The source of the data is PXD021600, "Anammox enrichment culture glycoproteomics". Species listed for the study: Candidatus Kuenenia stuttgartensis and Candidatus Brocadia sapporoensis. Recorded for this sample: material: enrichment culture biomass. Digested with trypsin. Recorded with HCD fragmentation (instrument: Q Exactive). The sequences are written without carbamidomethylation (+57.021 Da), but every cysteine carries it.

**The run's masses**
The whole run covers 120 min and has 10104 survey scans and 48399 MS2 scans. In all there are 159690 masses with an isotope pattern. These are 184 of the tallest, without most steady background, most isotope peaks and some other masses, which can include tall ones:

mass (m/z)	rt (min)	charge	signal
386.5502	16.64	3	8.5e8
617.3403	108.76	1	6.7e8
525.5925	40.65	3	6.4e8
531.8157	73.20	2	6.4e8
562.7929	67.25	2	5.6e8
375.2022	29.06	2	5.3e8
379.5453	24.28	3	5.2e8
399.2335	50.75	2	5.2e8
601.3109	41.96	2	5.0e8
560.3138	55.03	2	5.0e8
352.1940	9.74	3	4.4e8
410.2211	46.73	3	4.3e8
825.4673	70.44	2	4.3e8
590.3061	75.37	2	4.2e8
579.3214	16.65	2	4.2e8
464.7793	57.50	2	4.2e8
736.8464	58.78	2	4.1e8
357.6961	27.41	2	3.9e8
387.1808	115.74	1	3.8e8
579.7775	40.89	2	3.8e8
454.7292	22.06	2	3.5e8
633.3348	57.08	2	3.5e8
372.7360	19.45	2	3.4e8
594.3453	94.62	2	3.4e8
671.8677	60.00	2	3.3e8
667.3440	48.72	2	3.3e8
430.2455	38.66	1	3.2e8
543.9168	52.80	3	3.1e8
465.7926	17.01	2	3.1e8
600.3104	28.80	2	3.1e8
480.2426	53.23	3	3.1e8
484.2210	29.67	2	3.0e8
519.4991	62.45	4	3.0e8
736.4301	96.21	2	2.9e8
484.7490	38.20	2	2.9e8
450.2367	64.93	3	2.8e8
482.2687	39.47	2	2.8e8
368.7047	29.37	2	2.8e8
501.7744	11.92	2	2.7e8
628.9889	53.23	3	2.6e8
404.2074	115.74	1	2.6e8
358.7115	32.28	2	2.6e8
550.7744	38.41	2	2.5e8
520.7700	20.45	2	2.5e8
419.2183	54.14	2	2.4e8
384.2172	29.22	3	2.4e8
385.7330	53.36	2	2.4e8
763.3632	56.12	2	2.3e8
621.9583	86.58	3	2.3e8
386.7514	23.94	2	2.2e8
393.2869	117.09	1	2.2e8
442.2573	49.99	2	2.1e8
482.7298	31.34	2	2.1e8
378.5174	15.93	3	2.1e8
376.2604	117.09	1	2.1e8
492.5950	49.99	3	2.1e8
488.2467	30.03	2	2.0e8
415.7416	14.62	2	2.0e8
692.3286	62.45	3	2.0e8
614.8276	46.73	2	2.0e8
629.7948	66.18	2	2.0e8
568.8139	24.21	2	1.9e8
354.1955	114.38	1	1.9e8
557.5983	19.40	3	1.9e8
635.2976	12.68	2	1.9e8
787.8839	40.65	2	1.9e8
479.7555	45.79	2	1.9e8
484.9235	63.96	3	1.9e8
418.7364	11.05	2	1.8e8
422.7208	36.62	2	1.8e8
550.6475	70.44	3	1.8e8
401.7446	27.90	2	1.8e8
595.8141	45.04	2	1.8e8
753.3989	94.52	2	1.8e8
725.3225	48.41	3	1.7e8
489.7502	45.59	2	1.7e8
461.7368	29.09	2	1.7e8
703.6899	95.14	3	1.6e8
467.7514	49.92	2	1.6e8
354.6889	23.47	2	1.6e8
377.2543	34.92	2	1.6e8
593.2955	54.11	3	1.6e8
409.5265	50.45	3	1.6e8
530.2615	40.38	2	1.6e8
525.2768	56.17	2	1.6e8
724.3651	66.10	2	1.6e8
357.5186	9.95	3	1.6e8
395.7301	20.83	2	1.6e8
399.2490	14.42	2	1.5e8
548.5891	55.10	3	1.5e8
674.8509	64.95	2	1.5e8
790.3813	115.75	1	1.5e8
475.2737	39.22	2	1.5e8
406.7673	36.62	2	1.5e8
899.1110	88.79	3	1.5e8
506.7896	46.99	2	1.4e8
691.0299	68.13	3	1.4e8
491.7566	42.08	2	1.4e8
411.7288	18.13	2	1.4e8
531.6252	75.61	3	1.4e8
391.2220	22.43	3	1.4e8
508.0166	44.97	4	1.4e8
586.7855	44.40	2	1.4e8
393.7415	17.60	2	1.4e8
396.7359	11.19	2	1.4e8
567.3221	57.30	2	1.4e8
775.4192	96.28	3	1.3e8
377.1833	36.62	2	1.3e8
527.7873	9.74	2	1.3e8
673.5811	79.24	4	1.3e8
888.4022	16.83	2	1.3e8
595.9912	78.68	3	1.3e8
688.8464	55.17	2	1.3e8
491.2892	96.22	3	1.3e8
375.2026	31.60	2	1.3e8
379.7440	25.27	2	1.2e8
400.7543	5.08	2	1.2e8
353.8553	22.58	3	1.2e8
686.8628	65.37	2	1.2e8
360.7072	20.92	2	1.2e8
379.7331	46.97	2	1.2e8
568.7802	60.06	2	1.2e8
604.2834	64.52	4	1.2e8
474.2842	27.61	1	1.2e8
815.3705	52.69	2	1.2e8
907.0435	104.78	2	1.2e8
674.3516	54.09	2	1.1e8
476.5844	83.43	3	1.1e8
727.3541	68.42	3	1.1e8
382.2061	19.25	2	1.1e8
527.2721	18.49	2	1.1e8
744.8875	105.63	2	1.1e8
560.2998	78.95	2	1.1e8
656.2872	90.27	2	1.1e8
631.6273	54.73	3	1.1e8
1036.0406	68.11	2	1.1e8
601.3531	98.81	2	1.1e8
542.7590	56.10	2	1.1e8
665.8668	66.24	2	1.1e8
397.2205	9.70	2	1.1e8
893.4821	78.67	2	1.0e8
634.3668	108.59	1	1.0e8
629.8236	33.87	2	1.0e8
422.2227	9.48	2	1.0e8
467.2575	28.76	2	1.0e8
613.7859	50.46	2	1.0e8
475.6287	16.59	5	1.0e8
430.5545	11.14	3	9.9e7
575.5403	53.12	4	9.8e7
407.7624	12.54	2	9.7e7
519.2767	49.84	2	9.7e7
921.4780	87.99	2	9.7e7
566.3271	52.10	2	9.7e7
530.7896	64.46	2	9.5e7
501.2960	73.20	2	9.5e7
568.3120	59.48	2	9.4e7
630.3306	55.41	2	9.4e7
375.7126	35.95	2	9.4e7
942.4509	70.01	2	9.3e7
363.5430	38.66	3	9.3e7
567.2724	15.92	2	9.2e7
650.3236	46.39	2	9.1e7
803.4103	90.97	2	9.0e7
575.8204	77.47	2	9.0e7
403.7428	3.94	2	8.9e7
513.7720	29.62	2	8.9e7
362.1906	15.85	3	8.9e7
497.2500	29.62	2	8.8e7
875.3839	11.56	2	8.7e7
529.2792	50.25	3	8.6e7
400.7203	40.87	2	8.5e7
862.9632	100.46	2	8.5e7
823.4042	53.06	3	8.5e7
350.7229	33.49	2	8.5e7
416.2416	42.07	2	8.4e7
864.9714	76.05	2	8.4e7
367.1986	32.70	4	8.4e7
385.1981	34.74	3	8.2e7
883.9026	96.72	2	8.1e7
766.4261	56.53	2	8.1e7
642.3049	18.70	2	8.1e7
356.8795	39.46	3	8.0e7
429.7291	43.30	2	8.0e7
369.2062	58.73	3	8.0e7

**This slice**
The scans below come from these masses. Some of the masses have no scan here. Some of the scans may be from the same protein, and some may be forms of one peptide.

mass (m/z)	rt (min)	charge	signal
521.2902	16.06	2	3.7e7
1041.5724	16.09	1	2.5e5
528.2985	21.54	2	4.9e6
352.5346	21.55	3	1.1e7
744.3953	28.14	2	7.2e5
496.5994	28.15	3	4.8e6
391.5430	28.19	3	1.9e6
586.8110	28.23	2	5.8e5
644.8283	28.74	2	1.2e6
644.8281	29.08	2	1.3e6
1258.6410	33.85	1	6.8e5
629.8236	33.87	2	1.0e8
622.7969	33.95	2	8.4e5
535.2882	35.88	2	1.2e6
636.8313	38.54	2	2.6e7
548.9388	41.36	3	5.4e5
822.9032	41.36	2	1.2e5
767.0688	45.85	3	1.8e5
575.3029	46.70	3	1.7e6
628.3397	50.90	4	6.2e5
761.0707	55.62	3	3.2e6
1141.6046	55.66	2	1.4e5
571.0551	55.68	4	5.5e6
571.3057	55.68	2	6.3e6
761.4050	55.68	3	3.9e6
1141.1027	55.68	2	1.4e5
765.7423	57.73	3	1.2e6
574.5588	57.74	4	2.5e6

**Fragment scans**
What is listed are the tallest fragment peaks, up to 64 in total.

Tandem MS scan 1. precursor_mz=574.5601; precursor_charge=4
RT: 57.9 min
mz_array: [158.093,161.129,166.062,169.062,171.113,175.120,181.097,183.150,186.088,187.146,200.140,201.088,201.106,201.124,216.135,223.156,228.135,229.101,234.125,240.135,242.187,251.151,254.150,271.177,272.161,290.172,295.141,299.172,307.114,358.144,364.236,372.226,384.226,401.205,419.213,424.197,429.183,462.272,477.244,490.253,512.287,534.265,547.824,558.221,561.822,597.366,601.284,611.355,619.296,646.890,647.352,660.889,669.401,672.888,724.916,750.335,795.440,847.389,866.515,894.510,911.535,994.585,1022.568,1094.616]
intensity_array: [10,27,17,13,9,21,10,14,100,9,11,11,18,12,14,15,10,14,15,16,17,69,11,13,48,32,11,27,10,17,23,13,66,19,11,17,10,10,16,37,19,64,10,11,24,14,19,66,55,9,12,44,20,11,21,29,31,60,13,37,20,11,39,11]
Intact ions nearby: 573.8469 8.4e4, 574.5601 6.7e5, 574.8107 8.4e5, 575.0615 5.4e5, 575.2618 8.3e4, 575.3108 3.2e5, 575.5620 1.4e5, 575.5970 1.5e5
Sequences that fit:
1. ANIKPLDDRVVVQPMEAEE[+14.0157]K (prob. 70%)
2. ANIKPLDDRVVVQPMEAEEK[+14.0157] (prob. 15%)
Positional isomers that this scan does not fully resolve.
Source protein: Co-chaperonin GroES (groES, Q1PY42, Kuenenia stuttgartiensis)
Assignments (top candidate): 186.088: b2, 611.355: b11++, 847.389: y7, 619.296: y5, 272.161: y2-H2O, 660.889: b12++, 490.253: y4, 290.172: y2, 750.335: y6, 299.172: b3, 561.822: b10++, 724.916: b13++, 601.284: y5-H2O, 512.287: b9++, 401.205: y3-H2O, 201.106: y3-H2O++, 242.187: internal IK, 424.197: y7++, 358.144: internal PME, 229.101: internal PM, 169.062: b2-NH3, 271.177: a3, 254.150: b5-NH3++, 201.088: internal EA, 419.213: y3, 558.221: internal PMEAE, 200.140: internal NI-CO, 228.135: internal NI, 158.093: a2, 429.183: internal PMEA

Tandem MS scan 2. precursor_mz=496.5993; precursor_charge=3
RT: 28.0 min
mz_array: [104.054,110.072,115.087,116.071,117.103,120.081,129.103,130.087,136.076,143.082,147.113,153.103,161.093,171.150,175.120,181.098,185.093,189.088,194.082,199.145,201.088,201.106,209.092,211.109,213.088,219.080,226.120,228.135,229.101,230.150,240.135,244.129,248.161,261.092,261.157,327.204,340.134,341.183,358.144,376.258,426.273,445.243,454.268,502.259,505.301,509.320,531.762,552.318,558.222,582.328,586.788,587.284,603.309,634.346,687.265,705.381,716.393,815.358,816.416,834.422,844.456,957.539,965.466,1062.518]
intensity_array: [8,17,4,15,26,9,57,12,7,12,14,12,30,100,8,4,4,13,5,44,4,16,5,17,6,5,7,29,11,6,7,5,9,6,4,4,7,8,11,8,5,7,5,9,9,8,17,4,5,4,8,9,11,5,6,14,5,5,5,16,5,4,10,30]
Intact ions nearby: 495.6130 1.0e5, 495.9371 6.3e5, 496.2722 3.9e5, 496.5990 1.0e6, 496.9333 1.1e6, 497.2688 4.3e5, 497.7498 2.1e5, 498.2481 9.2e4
Sequences that fit:
1. VVVQPMEAEEKTK (prob. 99%)
Source protein: Co-chaperonin GroES (groES, Q1PY42, Kuenenia stuttgartiensis)
Assignments: 171.150: a2, 129.103: y1-H2O, 199.145: b2, 1062.518: y9, 228.135: internal VQ, 531.762: y9++, 834.422: y7, 201.106: internal PM-CO, 116.071: y2-NH3++, 147.113: y1, 705.381: y6, 130.087: y1-NH3, 229.101: internal PM, 358.144: internal PME, 965.466: y8, 248.161: y2, 505.301: y4, 587.284: y10-NH3++, 586.788: y10-H2O++, 104.054: imm. M, 376.258: y3, 340.134: internal PME-H2O, 226.120: internal QP, 230.150: y2-H2O, 687.265: internal PMEAEE, 261.092: internal ME, 426.273: b4, 816.416: y7-H2O, 634.346: y5, 558.222: internal PMEAE, 327.204: internal VVQ, 201.088: internal EA

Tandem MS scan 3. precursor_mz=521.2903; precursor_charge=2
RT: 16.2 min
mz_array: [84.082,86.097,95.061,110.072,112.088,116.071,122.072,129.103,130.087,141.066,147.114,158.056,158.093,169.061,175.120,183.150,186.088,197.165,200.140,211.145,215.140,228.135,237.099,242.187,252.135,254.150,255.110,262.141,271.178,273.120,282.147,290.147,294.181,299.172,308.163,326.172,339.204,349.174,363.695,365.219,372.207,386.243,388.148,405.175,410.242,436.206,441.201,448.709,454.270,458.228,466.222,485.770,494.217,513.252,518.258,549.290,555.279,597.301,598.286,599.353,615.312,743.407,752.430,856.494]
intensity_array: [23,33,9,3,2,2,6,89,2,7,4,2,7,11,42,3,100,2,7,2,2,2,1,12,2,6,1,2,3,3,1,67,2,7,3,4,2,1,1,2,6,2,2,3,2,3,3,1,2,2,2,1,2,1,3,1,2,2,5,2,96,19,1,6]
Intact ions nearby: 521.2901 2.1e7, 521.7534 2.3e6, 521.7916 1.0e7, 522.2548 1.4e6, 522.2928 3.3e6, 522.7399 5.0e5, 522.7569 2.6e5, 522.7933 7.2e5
Sequences that fit:
1. ANIKPLDDR (prob. 99%)
Source protein: Co-chaperonin GroES (groES, Q1PY42, Kuenenia stuttgartiensis)
Assignments: 186.088: b2, 615.312: y5, 290.147: y2, 175.120: y1, 86.097: imm. L/I, 84.082: imm. K-NH3, 743.407: y6, 242.187: internal IK, 169.061: b2-NH3, 299.172: b3, 200.140: internal NI-CO, 158.093: a2, 856.494: y7, 254.150: b5-NH3++, 372.207: y6++, 598.286: y5-NH3, 326.172: internal PLD, 183.150: internal PL-CO, 308.163: y5++, 405.175: y3, 441.201: internal PLDD, 518.258: y4, 271.178: a3, 273.120: y2-NH3, 228.135: internal NI, 388.148: y3-NH3, 454.270: internal KPLD, 211.145: internal PL, 112.088: imm. R-NH3, 597.301: y5-H2O, 410.242: b4-NH3, 282.147: b3-NH3, 752.430: b7, 363.695: y6-NH3++, 485.770: y8++

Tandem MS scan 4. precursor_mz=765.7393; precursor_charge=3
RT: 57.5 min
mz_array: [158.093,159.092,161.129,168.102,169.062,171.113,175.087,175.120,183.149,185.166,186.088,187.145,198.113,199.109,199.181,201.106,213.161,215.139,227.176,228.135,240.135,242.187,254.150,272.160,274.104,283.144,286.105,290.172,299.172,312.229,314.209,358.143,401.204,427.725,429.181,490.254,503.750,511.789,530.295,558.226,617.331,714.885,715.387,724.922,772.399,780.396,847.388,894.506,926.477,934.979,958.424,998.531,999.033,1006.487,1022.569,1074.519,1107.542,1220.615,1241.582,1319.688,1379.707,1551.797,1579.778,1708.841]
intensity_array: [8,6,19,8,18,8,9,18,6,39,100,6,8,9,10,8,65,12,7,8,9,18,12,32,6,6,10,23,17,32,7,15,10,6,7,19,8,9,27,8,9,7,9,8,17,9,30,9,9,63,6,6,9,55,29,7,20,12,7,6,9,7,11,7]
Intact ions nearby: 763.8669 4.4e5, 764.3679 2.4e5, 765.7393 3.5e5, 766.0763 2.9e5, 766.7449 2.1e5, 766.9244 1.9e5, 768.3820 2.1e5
Sequences that fit:
1. ANIKPLDDRVVVQPMEAEEK[+14.0157] (prob. 25%)
2. ANIKPLDDRVVVQPMEAEE[+14.0157]K (prob. 15%)
3. something else (prob. 60%)
Positional isomers that this scan does not fully resolve.
Source protein: Co-chaperonin GroES (groES, Q1PY42, Kuenenia stuttgartiensis), if the peptide is right
Assignments (top candidate): 186.088: b2, 934.979: y16++, 272.160: y2-H2O, 847.388: y7, 290.172: y2, 161.129: y1, 490.254: y4, 242.187: internal IK, 169.062: b2-NH3, 772.399: y13++, 299.172: b3, 358.143: internal PME, 254.150: b5-NH3++, 401.204: y3-H2O, 926.477: y16-NH3++, 715.387: y12++ M+1, 999.033: y17++, 228.135: internal NI, 724.922: b13++, 201.106: y3-H2O++, 158.093: a2, 558.226: internal PMEAE, 429.181: internal PMEA, 714.885: y12++, 1074.519: y9, 958.424: y8-NH3

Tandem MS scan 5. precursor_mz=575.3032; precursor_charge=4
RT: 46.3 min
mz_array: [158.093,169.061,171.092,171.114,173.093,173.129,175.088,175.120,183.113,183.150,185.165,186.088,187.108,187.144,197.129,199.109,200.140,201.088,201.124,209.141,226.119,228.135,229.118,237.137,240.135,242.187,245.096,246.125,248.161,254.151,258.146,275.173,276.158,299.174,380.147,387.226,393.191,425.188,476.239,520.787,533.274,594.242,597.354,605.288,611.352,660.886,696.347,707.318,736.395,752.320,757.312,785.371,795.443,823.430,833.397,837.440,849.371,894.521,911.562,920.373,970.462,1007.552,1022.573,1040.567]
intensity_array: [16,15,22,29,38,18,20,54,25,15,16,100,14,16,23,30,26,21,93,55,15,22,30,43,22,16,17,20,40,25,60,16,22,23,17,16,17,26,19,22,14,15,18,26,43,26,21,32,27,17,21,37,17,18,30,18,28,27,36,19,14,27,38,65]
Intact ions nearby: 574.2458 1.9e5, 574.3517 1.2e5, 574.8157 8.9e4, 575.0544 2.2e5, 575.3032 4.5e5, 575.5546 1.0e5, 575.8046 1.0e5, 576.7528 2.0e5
Sequences that fit:
1. ANIKPLDDRVVVQPM[+15.9949]EAEEK selected as M+1 (prob. 90%)
Source protein: Co-chaperonin GroES (groES, Q1PY42, Kuenenia stuttgartiensis)
Assignments: 186.088: b2, 258.146: y2-H2O, 611.352: b11++, 785.371: y7-CH4SO, 849.371: y7, 660.886: b12++, 425.188: y7++, 605.288: y5, 254.151: b5-NH3++, 299.174: b3, 276.158: y2, 476.239: y4, 393.191: y7-CH4SO++, 752.320: y6, 158.093: a2, 169.061: b2-NH3

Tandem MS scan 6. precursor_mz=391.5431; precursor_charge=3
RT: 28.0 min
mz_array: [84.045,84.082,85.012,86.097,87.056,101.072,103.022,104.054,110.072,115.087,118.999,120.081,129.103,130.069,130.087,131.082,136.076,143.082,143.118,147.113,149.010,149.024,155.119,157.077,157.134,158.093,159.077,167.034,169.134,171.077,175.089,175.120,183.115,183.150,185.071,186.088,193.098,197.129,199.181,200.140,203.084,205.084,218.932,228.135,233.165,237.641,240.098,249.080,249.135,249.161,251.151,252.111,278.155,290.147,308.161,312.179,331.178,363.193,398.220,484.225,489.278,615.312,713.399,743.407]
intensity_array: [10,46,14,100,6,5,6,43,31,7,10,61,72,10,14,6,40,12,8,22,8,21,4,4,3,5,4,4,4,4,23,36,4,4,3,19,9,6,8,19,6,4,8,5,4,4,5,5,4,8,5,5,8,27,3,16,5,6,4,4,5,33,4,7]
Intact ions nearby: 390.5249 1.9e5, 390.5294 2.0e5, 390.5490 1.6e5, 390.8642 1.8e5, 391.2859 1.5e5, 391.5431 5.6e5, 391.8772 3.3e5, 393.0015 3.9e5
Relative to scan 3, the neutral mass is about 131.04 Da heavier. Recurring here: that scan's y1, y2, y5, y5++ and y6.
Sequences that fit:
1. MANIKPLDDR (prob. 99%)
Source protein: Co-chaperonin GroES (groES, Q1PY42, Kuenenia stuttgartiensis)
Assignments: 86.097: imm. L/I, 84.082: imm. K-NH3, 104.054: imm. M, 175.120: y1, 615.312: y5, 290.147: y2, 175.089: a2, 743.407: y6, 87.056: imm. N, 203.084: b2, 158.093: y1-NH3, 308.161: y5++

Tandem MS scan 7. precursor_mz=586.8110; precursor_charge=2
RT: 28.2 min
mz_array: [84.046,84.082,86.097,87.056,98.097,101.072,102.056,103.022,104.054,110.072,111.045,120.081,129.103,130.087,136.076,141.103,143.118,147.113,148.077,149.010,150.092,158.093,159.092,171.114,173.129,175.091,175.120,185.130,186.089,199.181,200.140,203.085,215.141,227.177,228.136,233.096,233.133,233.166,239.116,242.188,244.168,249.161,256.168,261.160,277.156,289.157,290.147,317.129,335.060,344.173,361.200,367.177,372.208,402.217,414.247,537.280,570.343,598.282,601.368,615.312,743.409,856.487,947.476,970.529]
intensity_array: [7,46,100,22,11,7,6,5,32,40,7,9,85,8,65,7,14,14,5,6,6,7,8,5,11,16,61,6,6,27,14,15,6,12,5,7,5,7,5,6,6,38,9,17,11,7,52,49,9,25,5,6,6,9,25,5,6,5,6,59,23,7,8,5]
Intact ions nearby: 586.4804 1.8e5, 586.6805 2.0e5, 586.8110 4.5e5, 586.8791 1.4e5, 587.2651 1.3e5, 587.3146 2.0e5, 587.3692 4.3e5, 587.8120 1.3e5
The same neutral mass as scan 6, at another charge and at about the same time. Recurring here: scan 6's b2, y1, y2, y5 and y6.
Sequences that fit:
1. MANIKPLDDR (prob. 99%)
Source protein: Co-chaperonin GroES (groES, Q1PY42, Kuenenia stuttgartiensis)
Assignments: 86.097: imm. L/I, 175.120: y1, 615.312: y5, 290.147: y2, 317.129: b3, 84.082: imm. K-NH3, 104.054: imm. M, 743.409: y6, 87.056: imm. N, 175.091: a2, 203.085: b2, 158.093: y1-NH3, 856.487: y7, 372.208: y6++, 970.529: y8, 598.282: y5-NH3

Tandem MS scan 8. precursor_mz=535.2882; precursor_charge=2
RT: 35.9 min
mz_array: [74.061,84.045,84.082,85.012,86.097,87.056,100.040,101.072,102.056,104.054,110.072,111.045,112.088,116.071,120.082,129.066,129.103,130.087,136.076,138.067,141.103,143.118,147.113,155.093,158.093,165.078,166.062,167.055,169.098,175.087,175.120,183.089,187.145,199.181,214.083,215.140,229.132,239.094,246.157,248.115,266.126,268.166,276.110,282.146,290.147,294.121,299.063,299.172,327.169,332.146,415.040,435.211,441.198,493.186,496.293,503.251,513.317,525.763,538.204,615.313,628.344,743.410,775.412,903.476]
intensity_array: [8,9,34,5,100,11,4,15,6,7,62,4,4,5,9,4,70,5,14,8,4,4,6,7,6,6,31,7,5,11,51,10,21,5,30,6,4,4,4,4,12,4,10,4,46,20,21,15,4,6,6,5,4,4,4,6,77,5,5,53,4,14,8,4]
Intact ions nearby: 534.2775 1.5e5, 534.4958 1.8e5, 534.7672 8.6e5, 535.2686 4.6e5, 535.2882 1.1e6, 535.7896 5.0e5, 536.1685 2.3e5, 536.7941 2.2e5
Relative to scan 3, the neutral mass is about 28.00 Da heavier. Shared peaks include scan 3's y1, y2, y5 and y6. Shifted by that mass: that scan's b2 to 214.083, b3 to 327.169.
Sequences that fit:
1. [+27.9949]-ANIKPLDDR (prob. 85%)
2. something else (prob. 15%)
Source protein: Co-chaperonin GroES (groES, Q1PY42, Kuenenia stuttgartiensis)
Assignments: 86.097: imm. L/I, 615.313: y5, 175.120: y1, 290.147: y2, 84.082: imm. K-NH3, 214.083: b2, 299.172: a3, 743.410: y6, 87.056: imm. N, 158.093: y1-NH3, 112.088: imm. R-NH3, 327.169: b3, 100.040: b1, 441.198: internal PLDD

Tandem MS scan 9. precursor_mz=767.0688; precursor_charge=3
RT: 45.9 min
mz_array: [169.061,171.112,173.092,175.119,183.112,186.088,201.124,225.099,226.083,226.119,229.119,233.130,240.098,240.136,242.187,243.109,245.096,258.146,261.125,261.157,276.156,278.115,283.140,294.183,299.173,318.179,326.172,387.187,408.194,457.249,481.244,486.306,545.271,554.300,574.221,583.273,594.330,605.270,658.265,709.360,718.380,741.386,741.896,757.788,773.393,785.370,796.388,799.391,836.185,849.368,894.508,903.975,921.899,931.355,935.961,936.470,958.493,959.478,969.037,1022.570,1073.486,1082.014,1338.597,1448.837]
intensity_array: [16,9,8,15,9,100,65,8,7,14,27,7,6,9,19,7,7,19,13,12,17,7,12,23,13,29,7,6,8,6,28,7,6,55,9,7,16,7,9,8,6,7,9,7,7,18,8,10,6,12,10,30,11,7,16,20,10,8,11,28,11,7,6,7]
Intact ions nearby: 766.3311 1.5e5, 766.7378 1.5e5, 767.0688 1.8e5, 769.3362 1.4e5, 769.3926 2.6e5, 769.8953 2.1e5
Sequences that fit:
1. ANIKPLDDRVVVQPM[+15.9949]EAEEK selected as M+2 (prob. 80%)
2. something else (prob. 20%)
Source protein: Co-chaperonin GroES (groES, Q1PY42, Kuenenia stuttgartiensis), if the peptide is right
Assignments: 186.088: b2, 903.975: y16-CH4SO++, 936.470: y16++ M+1, 258.146: y2-H2O, 785.370: y7-CH4SO, 276.156: y2, 169.061: b2-NH3, 935.961: y16++, 299.173: b3, 849.368: y7, 574.221: internal PM[+15.9949]EAE, 326.172: internal PLD, 773.393: y13++, 1448.837: b13, 741.386: y13-CH4SO++, 605.270: y5, 387.187: y3-H2O

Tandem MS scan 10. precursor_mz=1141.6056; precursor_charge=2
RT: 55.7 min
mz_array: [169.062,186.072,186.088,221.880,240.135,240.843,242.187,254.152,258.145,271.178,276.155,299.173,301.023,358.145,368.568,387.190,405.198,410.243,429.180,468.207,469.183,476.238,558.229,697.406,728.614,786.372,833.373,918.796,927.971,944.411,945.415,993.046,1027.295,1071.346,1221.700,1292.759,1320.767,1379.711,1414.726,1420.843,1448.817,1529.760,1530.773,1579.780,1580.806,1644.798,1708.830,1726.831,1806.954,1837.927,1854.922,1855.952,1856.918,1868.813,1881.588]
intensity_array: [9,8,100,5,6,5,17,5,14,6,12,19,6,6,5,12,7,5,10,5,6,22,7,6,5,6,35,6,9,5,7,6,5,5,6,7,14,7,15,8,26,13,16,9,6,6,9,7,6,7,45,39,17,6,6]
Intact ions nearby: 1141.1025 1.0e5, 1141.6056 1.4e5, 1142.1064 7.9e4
Sequences that fit:
1. ANIKPLDDRVVVQPMEAEEK selected as M+1 (prob. 99%)
Source protein: Co-chaperonin GroES (groES, Q1PY42, Kuenenia stuttgartiensis)
Assignments: 186.088: b2, 1854.922: y16, 833.373: y7, 1448.817: b13, 476.238: y4, 299.173: b3, 242.187: internal IK, 1530.773: y13 M+1, 1414.726: y12, 1320.767: b12, 258.145: y2-H2O, 1529.760: y13, 276.155: y2, 387.190: y3-H2O, 429.180: internal PMEA, 927.971: y16++, 169.062: b2-NH3, 1837.927: y16-NH3, 405.198: y3, 945.415: y8-NH3 M+1, 271.178: a3, 1644.798: y14, 1221.700: b11, 358.145: internal PME, 410.243: b4-NH3, 944.411: y8-NH3

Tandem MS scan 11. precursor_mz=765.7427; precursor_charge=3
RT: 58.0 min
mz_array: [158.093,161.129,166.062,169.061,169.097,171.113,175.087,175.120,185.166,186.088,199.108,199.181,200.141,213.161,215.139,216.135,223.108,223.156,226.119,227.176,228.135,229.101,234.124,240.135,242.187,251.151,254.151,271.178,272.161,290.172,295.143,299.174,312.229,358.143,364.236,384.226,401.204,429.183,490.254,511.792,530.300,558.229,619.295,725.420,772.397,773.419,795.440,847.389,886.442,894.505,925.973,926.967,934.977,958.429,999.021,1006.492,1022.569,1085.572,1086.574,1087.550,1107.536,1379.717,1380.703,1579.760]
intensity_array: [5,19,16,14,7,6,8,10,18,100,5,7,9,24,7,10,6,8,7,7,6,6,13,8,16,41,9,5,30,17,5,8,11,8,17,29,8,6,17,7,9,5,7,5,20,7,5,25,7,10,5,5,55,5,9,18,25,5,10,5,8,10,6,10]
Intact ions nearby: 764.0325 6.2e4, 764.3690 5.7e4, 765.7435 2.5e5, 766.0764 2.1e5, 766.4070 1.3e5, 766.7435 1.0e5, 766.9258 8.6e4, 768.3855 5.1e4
Sequences that fit:
1. ANIKPLDDRVVVQPMEAEEK[+14.0157] (prob. 25%)
2. ANIKPLDDRVVVQPMEAEE[+14.0157]K (prob. 15%)
3. something else (prob. 60%)
Positional isomers that this scan does not fully resolve.
Source protein: Co-chaperonin GroES (groES, Q1PY42, Kuenenia stuttgartiensis), if the peptide is right
Assignments (top candidate): 186.088: b2, 934.977: y16++, 272.161: y2-H2O, 847.389: y7, 772.397: y13++, 161.129: y1, 290.172: y2, 490.254: y4, 242.187: internal IK, 169.061: b2-NH3, 254.151: b5-NH3++, 200.141: internal NI-CO, 999.021: y17++, 401.204: y3-H2O, 358.143: internal PME, 299.174: b3, 886.442: y15++, 226.119: internal QP, 619.295: y5, 229.101: internal PM, 228.135: internal NI, 429.183: internal PMEA, 271.178: a3, 158.093: a2, 925.973: y16-H2O++, 958.429: y8-NH3

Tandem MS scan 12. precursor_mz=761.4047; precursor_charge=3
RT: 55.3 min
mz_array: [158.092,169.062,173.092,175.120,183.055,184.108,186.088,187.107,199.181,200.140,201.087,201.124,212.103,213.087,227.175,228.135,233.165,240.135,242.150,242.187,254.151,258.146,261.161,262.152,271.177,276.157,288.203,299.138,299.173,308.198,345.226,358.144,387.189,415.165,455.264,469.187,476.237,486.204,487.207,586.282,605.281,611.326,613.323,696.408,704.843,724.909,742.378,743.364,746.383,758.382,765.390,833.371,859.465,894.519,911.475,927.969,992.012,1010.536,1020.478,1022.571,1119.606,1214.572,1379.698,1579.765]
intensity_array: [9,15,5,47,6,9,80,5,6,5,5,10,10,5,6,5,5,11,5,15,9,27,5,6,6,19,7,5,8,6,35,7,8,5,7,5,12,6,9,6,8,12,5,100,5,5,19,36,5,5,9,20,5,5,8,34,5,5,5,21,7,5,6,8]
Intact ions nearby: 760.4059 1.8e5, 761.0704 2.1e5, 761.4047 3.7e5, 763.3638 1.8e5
Sequences that fit:
1. ANIKPLDDRVVVQPMEAEEK selected as M+1 (prob. 90%)
Source protein: Co-chaperonin GroES (groES, Q1PY42, Kuenenia stuttgartiensis)
Assignments: 186.088: b2, 927.969: y16++, 258.146: y2-H2O, 833.371: y7, 276.157: y2, 169.062: b2-NH3, 476.237: y4, 765.390: y13++, 158.092: a2, 254.151: b5-NH3++, 299.173: b3, 605.281: y5, 387.189: y3-H2O, 358.144: internal PME, 271.177: a3, 486.204: internal QPME, 992.012: y17++, 724.909: b13++

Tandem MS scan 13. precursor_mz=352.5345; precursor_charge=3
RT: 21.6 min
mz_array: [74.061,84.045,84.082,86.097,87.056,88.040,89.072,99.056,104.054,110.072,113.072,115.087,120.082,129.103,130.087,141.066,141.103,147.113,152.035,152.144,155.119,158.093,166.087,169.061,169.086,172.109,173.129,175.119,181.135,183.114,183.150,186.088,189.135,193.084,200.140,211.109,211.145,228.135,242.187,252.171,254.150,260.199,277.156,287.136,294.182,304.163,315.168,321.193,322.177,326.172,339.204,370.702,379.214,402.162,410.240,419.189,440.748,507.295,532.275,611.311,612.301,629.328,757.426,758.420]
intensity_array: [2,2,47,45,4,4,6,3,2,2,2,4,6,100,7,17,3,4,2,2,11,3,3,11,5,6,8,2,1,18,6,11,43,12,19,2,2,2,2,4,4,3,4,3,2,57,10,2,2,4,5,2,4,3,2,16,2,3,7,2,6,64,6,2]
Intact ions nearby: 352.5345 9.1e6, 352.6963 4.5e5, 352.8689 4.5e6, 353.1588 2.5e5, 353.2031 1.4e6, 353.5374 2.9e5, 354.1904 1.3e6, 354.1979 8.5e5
Relative to scan 3, this peptide measures about 14.02 Da heavier. Shared peaks include that scan's b2. Shifted by that mass: scan 3's y1 to 189.135, y2 to 304.163, y3 to 419.189, y4 to 532.275, y5 to 629.328.
Sequences that fit:
1. ANIKPLDDR[+14.0157] (prob. 85%)
2. ANIKPLDD[+14.0157]R (prob. 5%)
Positional isomers that this scan does not fully resolve.
Source protein: Co-chaperonin GroES (groES, Q1PY42, Kuenenia stuttgartiensis)
Assignments (top candidate): 629.328: y5, 304.163: y2, 84.082: imm. K-NH3, 86.097: imm. L/I, 189.135: y1, 200.140: internal NI-CO, 419.189: y3, 169.061: b2-NH3, 186.088: b2, 315.168: y5++, 532.275: y4, 183.150: internal PL-CO, 757.426: y6, 172.109: y1-NH3, 612.301: y5-NH3, 254.150: b5-NH3++, 379.214: y6++, 87.056: imm. N, 326.172: internal PLD, 88.040: imm. D, 507.295: b5-NH3, 287.136: y2-NH3, 402.162: y3-NH3, 158.093: a2, 242.187: internal IK, 410.240: b4-NH3, 211.145: internal PL, 370.702: y6-NH3++, 228.135: internal NI

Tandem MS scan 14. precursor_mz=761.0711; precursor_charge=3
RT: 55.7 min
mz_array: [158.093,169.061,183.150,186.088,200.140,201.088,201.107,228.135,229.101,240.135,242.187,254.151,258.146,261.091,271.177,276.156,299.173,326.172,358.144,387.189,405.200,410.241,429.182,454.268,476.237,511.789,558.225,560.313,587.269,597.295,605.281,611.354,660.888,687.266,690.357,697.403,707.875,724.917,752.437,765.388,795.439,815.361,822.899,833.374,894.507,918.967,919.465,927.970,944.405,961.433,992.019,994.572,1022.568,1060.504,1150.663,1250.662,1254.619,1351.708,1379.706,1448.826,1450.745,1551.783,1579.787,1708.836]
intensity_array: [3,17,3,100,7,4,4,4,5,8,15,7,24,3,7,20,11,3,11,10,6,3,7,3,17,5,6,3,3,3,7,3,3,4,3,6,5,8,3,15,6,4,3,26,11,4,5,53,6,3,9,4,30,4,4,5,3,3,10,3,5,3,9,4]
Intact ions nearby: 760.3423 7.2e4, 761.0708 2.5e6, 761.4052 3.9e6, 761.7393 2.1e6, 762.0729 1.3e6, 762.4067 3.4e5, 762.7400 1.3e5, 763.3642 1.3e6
Compared with scan 3, this peptide measures about 1239.63 Da heavier. Shared peaks include that scan's b2, b3 and b7. Moved by the same mass, divided by the ion's charge: that scan's y5++ to 927.970 (y16++ here), y6++ to 992.019 (y17++ here).
Sequences that fit:
1. ANIKPLDDRVVVQPMEAEEK (prob. 99%)
Source protein: Co-chaperonin GroES (groES, Q1PY42, Kuenenia stuttgartiensis)
Assignments: 186.088: b2, 927.970: y16++, 833.374: y7, 258.146: y2-H2O, 276.156: y2, 476.237: y4, 169.061: b2-NH3, 242.187: internal IK, 765.388: y13++, 299.173: b3, 358.144: internal PME, 387.189: y3-H2O, 992.019: y17++, 724.917: b13++, 200.140: internal NI-CO, 254.151: b5-NH3++, 429.182: internal PMEA, 271.177: a3, 605.281: y5, 558.225: internal PMEAE, 944.405: y8-NH3, 405.200: y3, 229.101: internal PM, 919.465: y16-NH3++, 707.875: y12++, 228.135: internal NI, 687.266: internal PMEAEE, 918.967: y16-H2O++, 201.088: internal EA, 201.107: internal PM-CO, 1060.504: y9, 815.361: y7-H2O, 752.437: b7, 660.888: b12++, 1448.826: b13, 158.093: a2, 326.172: internal PLD, 822.899: y14++, 587.269: y5-H2O, 454.268: internal KPLD, 611.354: b11++, 410.241: b4-NH3, 261.091: internal ME, 961.433: y8

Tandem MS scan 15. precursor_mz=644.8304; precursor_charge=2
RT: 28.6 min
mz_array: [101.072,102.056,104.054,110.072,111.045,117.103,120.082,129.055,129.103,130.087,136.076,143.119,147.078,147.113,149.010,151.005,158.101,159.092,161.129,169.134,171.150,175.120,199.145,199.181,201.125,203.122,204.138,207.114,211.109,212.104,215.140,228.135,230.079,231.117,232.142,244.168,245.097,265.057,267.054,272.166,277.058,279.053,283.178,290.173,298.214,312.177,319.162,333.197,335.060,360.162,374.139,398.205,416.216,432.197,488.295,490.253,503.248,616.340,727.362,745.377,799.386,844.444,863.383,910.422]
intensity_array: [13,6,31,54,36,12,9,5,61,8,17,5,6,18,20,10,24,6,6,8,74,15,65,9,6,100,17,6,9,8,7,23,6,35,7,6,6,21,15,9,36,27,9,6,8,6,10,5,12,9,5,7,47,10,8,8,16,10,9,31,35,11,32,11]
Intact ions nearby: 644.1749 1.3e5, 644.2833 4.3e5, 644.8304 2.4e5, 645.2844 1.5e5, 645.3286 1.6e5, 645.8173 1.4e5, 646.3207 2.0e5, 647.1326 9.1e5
Compared with scan 2, the neutral mass is about 199.13 Da lighter. The peaks in common include scan 2's b2 and y1. Moved by the same mass, divided by the ion's charge: scan 2's y9 to 863.383 (y7 here), y9++ to 432.197 (y7++ here).
Sequences that fit:
1. VVVQPM[+15.9949]EAEE[+14.0157]K (prob. 90%)
Source protein: Co-chaperonin GroES (groES, Q1PY42, Kuenenia stuttgartiensis)
Assignments: 171.150: a2, 199.145: b2, 129.103: y1-H2O, 799.386: y7-CH4SO, 863.383: y7, 104.054: imm. M, 147.113: y1, 101.072: imm. Q, 432.197: y7++, 298.214: b3, 130.087: y1-NH3, 490.253: y4, 102.056: imm. E, 290.173: y2, 374.139: internal PM[+15.9949]E

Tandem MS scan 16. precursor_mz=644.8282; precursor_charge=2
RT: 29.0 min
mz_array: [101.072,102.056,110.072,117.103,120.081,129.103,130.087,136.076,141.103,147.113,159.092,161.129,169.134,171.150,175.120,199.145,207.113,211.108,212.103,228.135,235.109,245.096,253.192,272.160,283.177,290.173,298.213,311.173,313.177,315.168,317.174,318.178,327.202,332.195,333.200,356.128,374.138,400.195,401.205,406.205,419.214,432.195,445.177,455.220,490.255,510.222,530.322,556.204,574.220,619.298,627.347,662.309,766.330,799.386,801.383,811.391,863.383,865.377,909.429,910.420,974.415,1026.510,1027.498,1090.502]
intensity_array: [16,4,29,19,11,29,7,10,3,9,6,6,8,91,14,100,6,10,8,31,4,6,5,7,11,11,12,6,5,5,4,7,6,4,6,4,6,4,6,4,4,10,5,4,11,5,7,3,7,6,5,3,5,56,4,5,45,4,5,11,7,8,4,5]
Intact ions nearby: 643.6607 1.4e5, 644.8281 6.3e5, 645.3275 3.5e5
The same precursor as scan 15 and at about the same time. Shared peaks include that scan's b2, b3, y1, y2, y4, y7 and y7++.
Sequences that fit:
1. VVVQPM[+15.9949]EAEE[+14.0157]K (prob. 90%)
Source protein: Co-chaperonin GroES (groES, Q1PY42, Kuenenia stuttgartiensis)
Assignments: 199.145: b2, 171.150: a2, 799.386: y7-CH4SO, 863.383: y7, 228.135: internal VQ, 129.103: y1-H2O, 101.072: imm. Q, 298.213: b3, 490.255: y4, 290.173: y2, 432.195: y7++, 147.113: y1, 1026.510: y9-CH4SO, 574.220: internal PM[+15.9949]EAE, 974.415: y8-NH3, 272.160: y2-H2O, 130.087: y1-NH3, 374.138: internal PM[+15.9949]E, 245.096: internal PM[+15.9949], 327.202: internal VVQ, 619.298: y5, 401.205: y3-H2O, 766.330: y6, 445.177: internal PM[+15.9949]EA, 1090.502: y9, 102.056: imm. E, 356.128: internal PM[+15.9949]E-H2O, 400.195: y7-CH4SO++, 419.214: y3

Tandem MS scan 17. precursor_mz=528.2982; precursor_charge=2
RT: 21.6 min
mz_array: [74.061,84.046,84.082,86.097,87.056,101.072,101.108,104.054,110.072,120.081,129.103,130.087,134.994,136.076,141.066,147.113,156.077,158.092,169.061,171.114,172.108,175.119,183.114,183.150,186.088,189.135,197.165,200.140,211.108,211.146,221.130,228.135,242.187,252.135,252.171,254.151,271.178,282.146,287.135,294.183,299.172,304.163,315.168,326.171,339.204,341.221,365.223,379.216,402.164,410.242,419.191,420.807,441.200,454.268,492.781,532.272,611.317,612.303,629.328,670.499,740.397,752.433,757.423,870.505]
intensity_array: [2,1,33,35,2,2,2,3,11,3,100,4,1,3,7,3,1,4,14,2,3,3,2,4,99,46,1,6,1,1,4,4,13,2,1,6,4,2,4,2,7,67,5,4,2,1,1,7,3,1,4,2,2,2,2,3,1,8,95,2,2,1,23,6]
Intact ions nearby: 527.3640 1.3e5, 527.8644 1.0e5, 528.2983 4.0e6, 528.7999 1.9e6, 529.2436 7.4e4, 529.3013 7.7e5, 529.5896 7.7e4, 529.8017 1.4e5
The same neutral mass as scan 13, in a different charge state and at about the same time. Shared peaks include scan 13's y1, y2, y3, y4, y5, y5++, y6 and y6++.
Sequences that fit:
1. ANIKPLDDR[+14.0157] (prob. 85%)
2. something else (prob. 15%)
Source protein: Co-chaperonin GroES (groES, Q1PY42, Kuenenia stuttgartiensis)
Assignments: 186.088: b2, 629.328: y5, 304.163: y2, 189.135: y1, 86.097: imm. L/I, 84.082: imm. K-NH3, 757.423: y6, 169.061: b2-NH3, 242.187: internal IK, 612.303: y5-NH3, 379.216: y6++, 299.172: b3, 254.151: b5-NH3++, 870.505: y7, 200.140: internal NI-CO, 315.168: y5++, 158.092: a2, 271.178: a3, 228.135: internal NI, 326.171: internal PLD, 287.135: y2-NH3, 419.191: y3, 183.150: internal PL-CO, 532.272: y4, 172.108: y1-NH3, 402.164: y3-NH3, 492.781: y8++, 441.200: internal PLDD, 101.108: imm. K, 454.268: internal KPLD, 282.146: b3-NH3, 740.397: y6-NH3, 87.056: imm. N, 211.146: internal PL, 611.317: y5-H2O, 752.433: b7, 410.242: b4-NH3

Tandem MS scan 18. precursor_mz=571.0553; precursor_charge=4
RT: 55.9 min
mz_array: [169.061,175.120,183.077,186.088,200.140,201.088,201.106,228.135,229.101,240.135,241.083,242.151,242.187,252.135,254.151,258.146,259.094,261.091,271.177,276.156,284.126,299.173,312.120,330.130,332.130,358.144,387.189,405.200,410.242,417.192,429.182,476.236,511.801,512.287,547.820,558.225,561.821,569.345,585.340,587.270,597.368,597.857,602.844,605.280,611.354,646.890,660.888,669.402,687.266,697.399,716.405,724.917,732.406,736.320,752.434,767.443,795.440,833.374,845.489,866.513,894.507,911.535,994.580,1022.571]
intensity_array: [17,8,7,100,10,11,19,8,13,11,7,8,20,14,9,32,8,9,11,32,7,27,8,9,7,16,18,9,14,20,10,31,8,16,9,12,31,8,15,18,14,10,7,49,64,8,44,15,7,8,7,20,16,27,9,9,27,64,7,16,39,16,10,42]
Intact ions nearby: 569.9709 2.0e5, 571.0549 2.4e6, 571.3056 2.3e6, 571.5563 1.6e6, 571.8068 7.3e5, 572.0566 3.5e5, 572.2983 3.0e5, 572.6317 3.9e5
The same neutral mass as scan 14, in a different charge state and at about the same time. Recurring here: scan 14's b11++, b12++, b13++, y2, y3, y4, y5 and y7.
Sequences that fit:
1. ANIKPLDDRVVVQPMEAEEK (prob. 99%)
Source protein: Co-chaperonin GroES (groES, Q1PY42, Kuenenia stuttgartiensis)
Assignments: 186.088: b2, 833.374: y7, 611.354: b11++, 605.280: y5, 660.888: b12++, 276.156: y2, 258.146: y2-H2O, 561.821: b10++, 476.236: y4, 736.320: y6, 299.173: b3, 724.917: b13++, 417.192: y7++, 242.187: internal IK, 201.106: internal PM-CO, 587.270: y5-H2O, 387.189: y3-H2O, 169.061: b2-NH3, 358.144: internal PME, 512.287: b9++, 410.242: b4-NH3, 229.101: internal PM, 558.225: internal PMEAE, 271.177: a3, 201.088: internal EA, 429.182: internal PMEA, 200.140: internal NI-CO, 330.130: internal EAE, 261.091: internal ME, 254.151: b5-NH3++, 405.200: y3, 752.434: b7, 228.135: internal NI, 312.120: internal EAE-H2O, 259.094: internal EE, 332.130: internal MEA, 241.083: internal EE-H2O, 687.266: internal PMEAEE, 716.405: b13-NH3++, 602.844: b11-NH3++, 183.077: internal EA-H2O

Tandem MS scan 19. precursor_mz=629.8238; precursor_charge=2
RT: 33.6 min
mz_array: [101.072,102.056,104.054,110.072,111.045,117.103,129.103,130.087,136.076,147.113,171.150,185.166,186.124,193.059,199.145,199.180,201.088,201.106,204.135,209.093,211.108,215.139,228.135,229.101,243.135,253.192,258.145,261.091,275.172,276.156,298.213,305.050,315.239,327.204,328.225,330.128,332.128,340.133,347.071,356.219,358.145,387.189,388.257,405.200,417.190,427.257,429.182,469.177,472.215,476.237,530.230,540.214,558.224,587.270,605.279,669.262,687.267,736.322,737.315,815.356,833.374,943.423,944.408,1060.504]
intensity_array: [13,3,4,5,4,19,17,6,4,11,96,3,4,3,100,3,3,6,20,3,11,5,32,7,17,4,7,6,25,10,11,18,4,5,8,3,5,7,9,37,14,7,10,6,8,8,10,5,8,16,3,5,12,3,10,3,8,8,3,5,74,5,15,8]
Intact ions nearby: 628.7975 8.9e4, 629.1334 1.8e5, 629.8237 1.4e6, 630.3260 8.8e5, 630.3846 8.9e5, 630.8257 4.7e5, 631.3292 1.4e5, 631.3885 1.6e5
Against scan 2, the neutral mass is about 229.14 Da lighter. The peaks in common include scan 2's b2 and y1. Shifted by that mass: scan 2's y4 to 276.156 (y2 here), y5 to 405.200 (y3 here), y6 to 476.237 (y4 here), y7 to 605.279 (y5 here), y8 to 736.322 (y6 here).
Sequences that fit:
1. VVVQPMEAEEK (prob. 99%)
Source protein: Co-chaperonin GroES (groES, Q1PY42, Kuenenia stuttgartiensis)
Assignments: 199.145: b2, 171.150: a2, 833.374: y7, 228.135: internal VQ, 129.103: y1-H2O, 476.237: y4, 944.408: y8-NH3, 358.145: internal PME, 101.072: imm. Q, 558.224: internal PMEAE, 147.113: y1, 298.213: b3, 276.156: y2, 429.182: internal PMEA, 605.279: y5, 1060.504: y9, 687.267: internal PMEAEE, 417.190: y7++, 472.215: y8-H2O++, 736.322: y6, 258.145: y2-H2O, 387.189: y3-H2O, 229.101: internal PM, 340.133: internal PME-H2O, 261.091: internal ME, 201.106: internal PM-CO, 405.200: y3, 130.087: y1-NH3, 327.204: internal VVQ, 943.423: y8-H2O, 815.356: y7-H2O, 332.128: internal MEA, 104.054: imm. M, 201.088: internal EA, 102.056: imm. E, 330.128: internal EAE, 587.270: y5-H2O

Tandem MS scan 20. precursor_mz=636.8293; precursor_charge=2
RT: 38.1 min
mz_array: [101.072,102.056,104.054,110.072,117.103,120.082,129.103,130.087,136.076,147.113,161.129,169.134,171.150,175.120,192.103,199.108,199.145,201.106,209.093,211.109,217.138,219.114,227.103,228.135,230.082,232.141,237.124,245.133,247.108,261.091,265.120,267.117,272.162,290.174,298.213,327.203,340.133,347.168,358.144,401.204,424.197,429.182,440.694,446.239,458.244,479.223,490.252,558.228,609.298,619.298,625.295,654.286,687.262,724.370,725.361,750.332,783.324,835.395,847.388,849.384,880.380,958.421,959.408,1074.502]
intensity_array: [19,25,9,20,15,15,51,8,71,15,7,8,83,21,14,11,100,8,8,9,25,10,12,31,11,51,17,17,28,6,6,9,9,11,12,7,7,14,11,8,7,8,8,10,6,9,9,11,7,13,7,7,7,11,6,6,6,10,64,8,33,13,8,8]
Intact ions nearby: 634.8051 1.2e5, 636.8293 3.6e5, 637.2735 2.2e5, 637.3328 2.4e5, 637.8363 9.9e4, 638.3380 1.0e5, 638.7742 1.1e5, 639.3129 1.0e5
Relative to scan 19, the neutral mass is about 14.01 Da heavier. Recurring here: that scan's b2, b3 and y1. Shifted by that mass: scan 19's y2 to 290.174, y4 to 490.252, y5 to 619.298, y6 to 750.332, y7 to 847.388.
Sequences that fit:
1. VVVQPMEAEE[+14.0157]K (prob. 90%)
Source protein: Co-chaperonin GroES (groES, Q1PY42, Kuenenia stuttgartiensis)
Assignments: 199.145: b2, 171.150: a2, 847.388: y7, 129.103: y1-H2O, 102.056: imm. E, 101.072: imm. Q, 147.113: y1, 619.298: y5, 958.421: y8-NH3, 298.213: b3, 358.144: internal PME, 290.174: y2, 558.228: internal PMEAE, 104.054: imm. M, 479.223: y8-H2O++, 490.252: y4, 272.162: y2-H2O, 429.182: internal PMEA, 401.204: y3-H2O, 130.087: y1-NH3, 327.203: internal VVQ, 424.197: y7++, 340.133: internal PME-H2O, 750.332: y6

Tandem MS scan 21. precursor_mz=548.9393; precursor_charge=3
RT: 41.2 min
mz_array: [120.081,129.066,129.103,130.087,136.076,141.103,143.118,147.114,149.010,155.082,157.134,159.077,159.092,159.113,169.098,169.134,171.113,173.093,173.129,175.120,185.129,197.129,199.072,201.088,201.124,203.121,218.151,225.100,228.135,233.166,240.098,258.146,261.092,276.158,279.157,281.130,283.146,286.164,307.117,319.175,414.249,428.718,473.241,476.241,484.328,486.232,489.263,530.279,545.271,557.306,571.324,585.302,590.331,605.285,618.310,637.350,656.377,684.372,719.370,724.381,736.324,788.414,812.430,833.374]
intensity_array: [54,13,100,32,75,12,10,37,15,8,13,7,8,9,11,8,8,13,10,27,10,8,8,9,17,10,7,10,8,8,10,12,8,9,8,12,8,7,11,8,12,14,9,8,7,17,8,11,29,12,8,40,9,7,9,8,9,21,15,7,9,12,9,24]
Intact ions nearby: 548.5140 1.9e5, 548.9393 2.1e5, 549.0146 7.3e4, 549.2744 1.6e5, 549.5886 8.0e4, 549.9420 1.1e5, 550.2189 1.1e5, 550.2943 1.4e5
Against scan 19, this peptide measures about 386.16 Da heavier. The peaks in common include scan 19's y1, y2, y4, y5, y6 and y7. Moved by the same mass: scan 19's b2 to 585.302 (b5 here), b3 to 684.372 (b6 here).
Sequences that fit:
1. DDRVVVQPMEAEEK (prob. 99%)
Source protein: Co-chaperonin GroES (groES, Q1PY42, Kuenenia stuttgartiensis)
Assignments: 129.103: y1-H2O, 585.302: b5, 147.114: y1, 130.087: y1-NH3, 833.374: y7, 684.372: b6, 486.232: b4, 557.306: a5, 258.146: y2-H2O, 276.158: y2, 656.377: a6, 736.324: y6, 812.430: b7, 476.241: y4, 605.285: y5

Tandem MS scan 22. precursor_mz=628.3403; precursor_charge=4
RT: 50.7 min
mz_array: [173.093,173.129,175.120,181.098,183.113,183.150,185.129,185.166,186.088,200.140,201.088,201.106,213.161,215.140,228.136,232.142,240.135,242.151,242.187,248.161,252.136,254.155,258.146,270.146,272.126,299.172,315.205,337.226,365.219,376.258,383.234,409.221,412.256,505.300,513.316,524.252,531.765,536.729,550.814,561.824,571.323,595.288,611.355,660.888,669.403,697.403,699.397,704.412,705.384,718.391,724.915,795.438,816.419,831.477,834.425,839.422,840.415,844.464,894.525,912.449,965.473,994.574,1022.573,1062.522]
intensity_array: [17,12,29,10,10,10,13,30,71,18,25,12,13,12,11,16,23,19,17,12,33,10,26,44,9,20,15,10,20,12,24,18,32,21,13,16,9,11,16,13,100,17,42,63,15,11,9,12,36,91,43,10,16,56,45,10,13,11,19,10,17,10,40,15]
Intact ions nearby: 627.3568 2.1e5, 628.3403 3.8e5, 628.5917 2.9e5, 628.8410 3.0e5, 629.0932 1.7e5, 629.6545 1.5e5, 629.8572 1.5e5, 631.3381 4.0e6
Against scan 18, the neutral mass is about 229.14 Da heavier. The peaks in common include that scan's b2, b3, b10++, b11++, b12++ and b13++. Shifted by that mass: scan 18's y2 to 505.300 (y4 here), y4 to 705.384 (y6 here), y5 to 834.425 (y7 here), y6 to 965.473 (y8 here), y7 to 1062.522 (y9 here).
Sequences that fit:
1. ANIKPLDDRVVVQPMEAEEKTK (prob. 99%)
Source protein: Co-chaperonin GroES (groES, Q1PY42, Kuenenia stuttgartiensis)
Assignments: 186.088: b2, 660.888: b12++, 834.425: y7, 724.915: b13++, 611.355: b11++, 705.384: y6, 505.300: y4, 299.172: b3, 965.473: y8, 816.419: y7-H2O, 1062.522: y9, 561.824: b10++, 248.161: y2, 376.258: y3, 254.155: b5-NH3++, 531.765: y9++

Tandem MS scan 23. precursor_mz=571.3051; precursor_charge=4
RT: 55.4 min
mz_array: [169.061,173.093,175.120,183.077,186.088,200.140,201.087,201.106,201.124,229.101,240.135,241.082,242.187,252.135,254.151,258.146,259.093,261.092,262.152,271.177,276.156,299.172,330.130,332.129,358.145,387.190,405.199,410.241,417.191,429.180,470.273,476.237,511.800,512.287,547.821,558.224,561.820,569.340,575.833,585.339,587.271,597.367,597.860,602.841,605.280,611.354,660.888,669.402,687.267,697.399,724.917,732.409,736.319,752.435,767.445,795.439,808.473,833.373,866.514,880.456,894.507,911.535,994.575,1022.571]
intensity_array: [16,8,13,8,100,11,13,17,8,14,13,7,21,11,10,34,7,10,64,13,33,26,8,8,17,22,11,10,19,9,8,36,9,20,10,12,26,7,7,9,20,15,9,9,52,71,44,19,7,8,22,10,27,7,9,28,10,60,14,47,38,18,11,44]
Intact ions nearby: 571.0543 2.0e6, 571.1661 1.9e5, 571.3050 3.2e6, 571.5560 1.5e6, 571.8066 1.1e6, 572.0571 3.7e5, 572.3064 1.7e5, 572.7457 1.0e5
Sequences that fit:
1. ANIKPLDDRVVVQPMEAEEK selected as M+1 (prob. 99%)
Source protein: Co-chaperonin GroES (groES, Q1PY42, Kuenenia stuttgartiensis)
Assignments: 186.088: b2, 611.354: b11++, 833.373: y7, 605.280: y5, 660.888: b12++, 476.237: y4, 258.146: y2-H2O, 276.156: y2, 736.319: y6, 561.820: b10++, 299.172: b3, 724.917: b13++, 387.190: y3-H2O, 242.187: internal IK, 512.287: b9++, 587.271: y5-H2O, 417.191: y7++, 201.106: internal PM-CO, 358.145: internal PME, 169.061: b2-NH3, 229.101: internal PM, 271.177: a3, 201.087: internal EA, 558.224: internal PMEAE, 405.199: y3, 254.151: b5-NH3++, 261.092: internal ME, 410.241: b4-NH3, 429.180: internal PMEA, 602.841: b11-NH3++, 330.130: internal EAE, 183.077: internal EA-H2O, 173.093: internal EA-CO, 332.129: internal MEA, 470.273: internal DRVV, 259.093: internal EE, 241.082: internal EE-H2O, 687.267: internal PMEAEE, 752.435: b7

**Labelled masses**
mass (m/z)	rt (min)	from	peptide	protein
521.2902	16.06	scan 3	ANIKPLDDR	groES
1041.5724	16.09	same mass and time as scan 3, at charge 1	ANIKPLDDR	groES
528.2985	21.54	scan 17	ANIKPLDDR[+14.0157]	groES
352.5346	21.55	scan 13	ANIKPLDDR[+14.0157] (site uncertain)	groES
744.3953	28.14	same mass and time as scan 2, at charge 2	VVVQPMEAEEKTK	groES
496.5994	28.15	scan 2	VVVQPMEAEEKTK	groES
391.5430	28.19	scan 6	MANIKPLDDR	groES
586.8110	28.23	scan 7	MANIKPLDDR	groES
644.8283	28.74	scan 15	VVVQPM[+15.9949]EAEE[+14.0157]K	groES
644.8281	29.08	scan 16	VVVQPM[+15.9949]EAEE[+14.0157]K	groES
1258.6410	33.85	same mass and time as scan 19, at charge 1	VVVQPMEAEEK	groES
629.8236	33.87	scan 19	VVVQPMEAEEK	groES
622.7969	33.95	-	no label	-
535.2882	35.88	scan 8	[+27.9949]-ANIKPLDDR	groES
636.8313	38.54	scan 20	VVVQPMEAEE[+14.0157]K	groES
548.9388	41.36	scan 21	DDRVVVQPMEAEEK	groES
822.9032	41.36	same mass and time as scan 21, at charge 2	DDRVVVQPMEAEEK	groES
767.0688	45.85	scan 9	ANIKPLDDRVVVQPM[+15.9949]EAEEK selected as M+2 (uncertain)	groES, if the peptide is right
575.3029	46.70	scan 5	ANIKPLDDRVVVQPM[+15.9949]EAEEK selected as M+1	groES
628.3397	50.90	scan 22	ANIKPLDDRVVVQPMEAEEKTK	groES
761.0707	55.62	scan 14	ANIKPLDDRVVVQPMEAEEK	groES
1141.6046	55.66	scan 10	ANIKPLDDRVVVQPMEAEEK selected as M+1	groES
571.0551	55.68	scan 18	ANIKPLDDRVVVQPMEAEEK	groES
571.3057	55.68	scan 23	ANIKPLDDRVVVQPMEAEEK selected as M+1	groES
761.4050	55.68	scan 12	ANIKPLDDRVVVQPMEAEEK selected as M+1	groES
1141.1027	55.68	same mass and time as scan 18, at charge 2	ANIKPLDDRVVVQPMEAEEK	groES
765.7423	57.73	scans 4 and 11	ANIKPLDDRVVVQPMEAEEK[+14.0157] (only a guess)	groES, if the peptide is right
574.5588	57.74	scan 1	ANIKPLDDRVVVQPMEAEE[+14.0157]K (site uncertain)	groES

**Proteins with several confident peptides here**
- Scans 1, 2, 3, 5, 6, 7, 8, 10, 12, 13, 14, 15, 16, 17, 18, 19, 20, 21, 22 and 23: 7 peptides of Co-chaperonin GroES (groES, Q1PY42, Kuenenia stuttgartiensis). These scans cover residues 1-23 of its 96 residues. Scans 4, 9 and 11 may belong here too.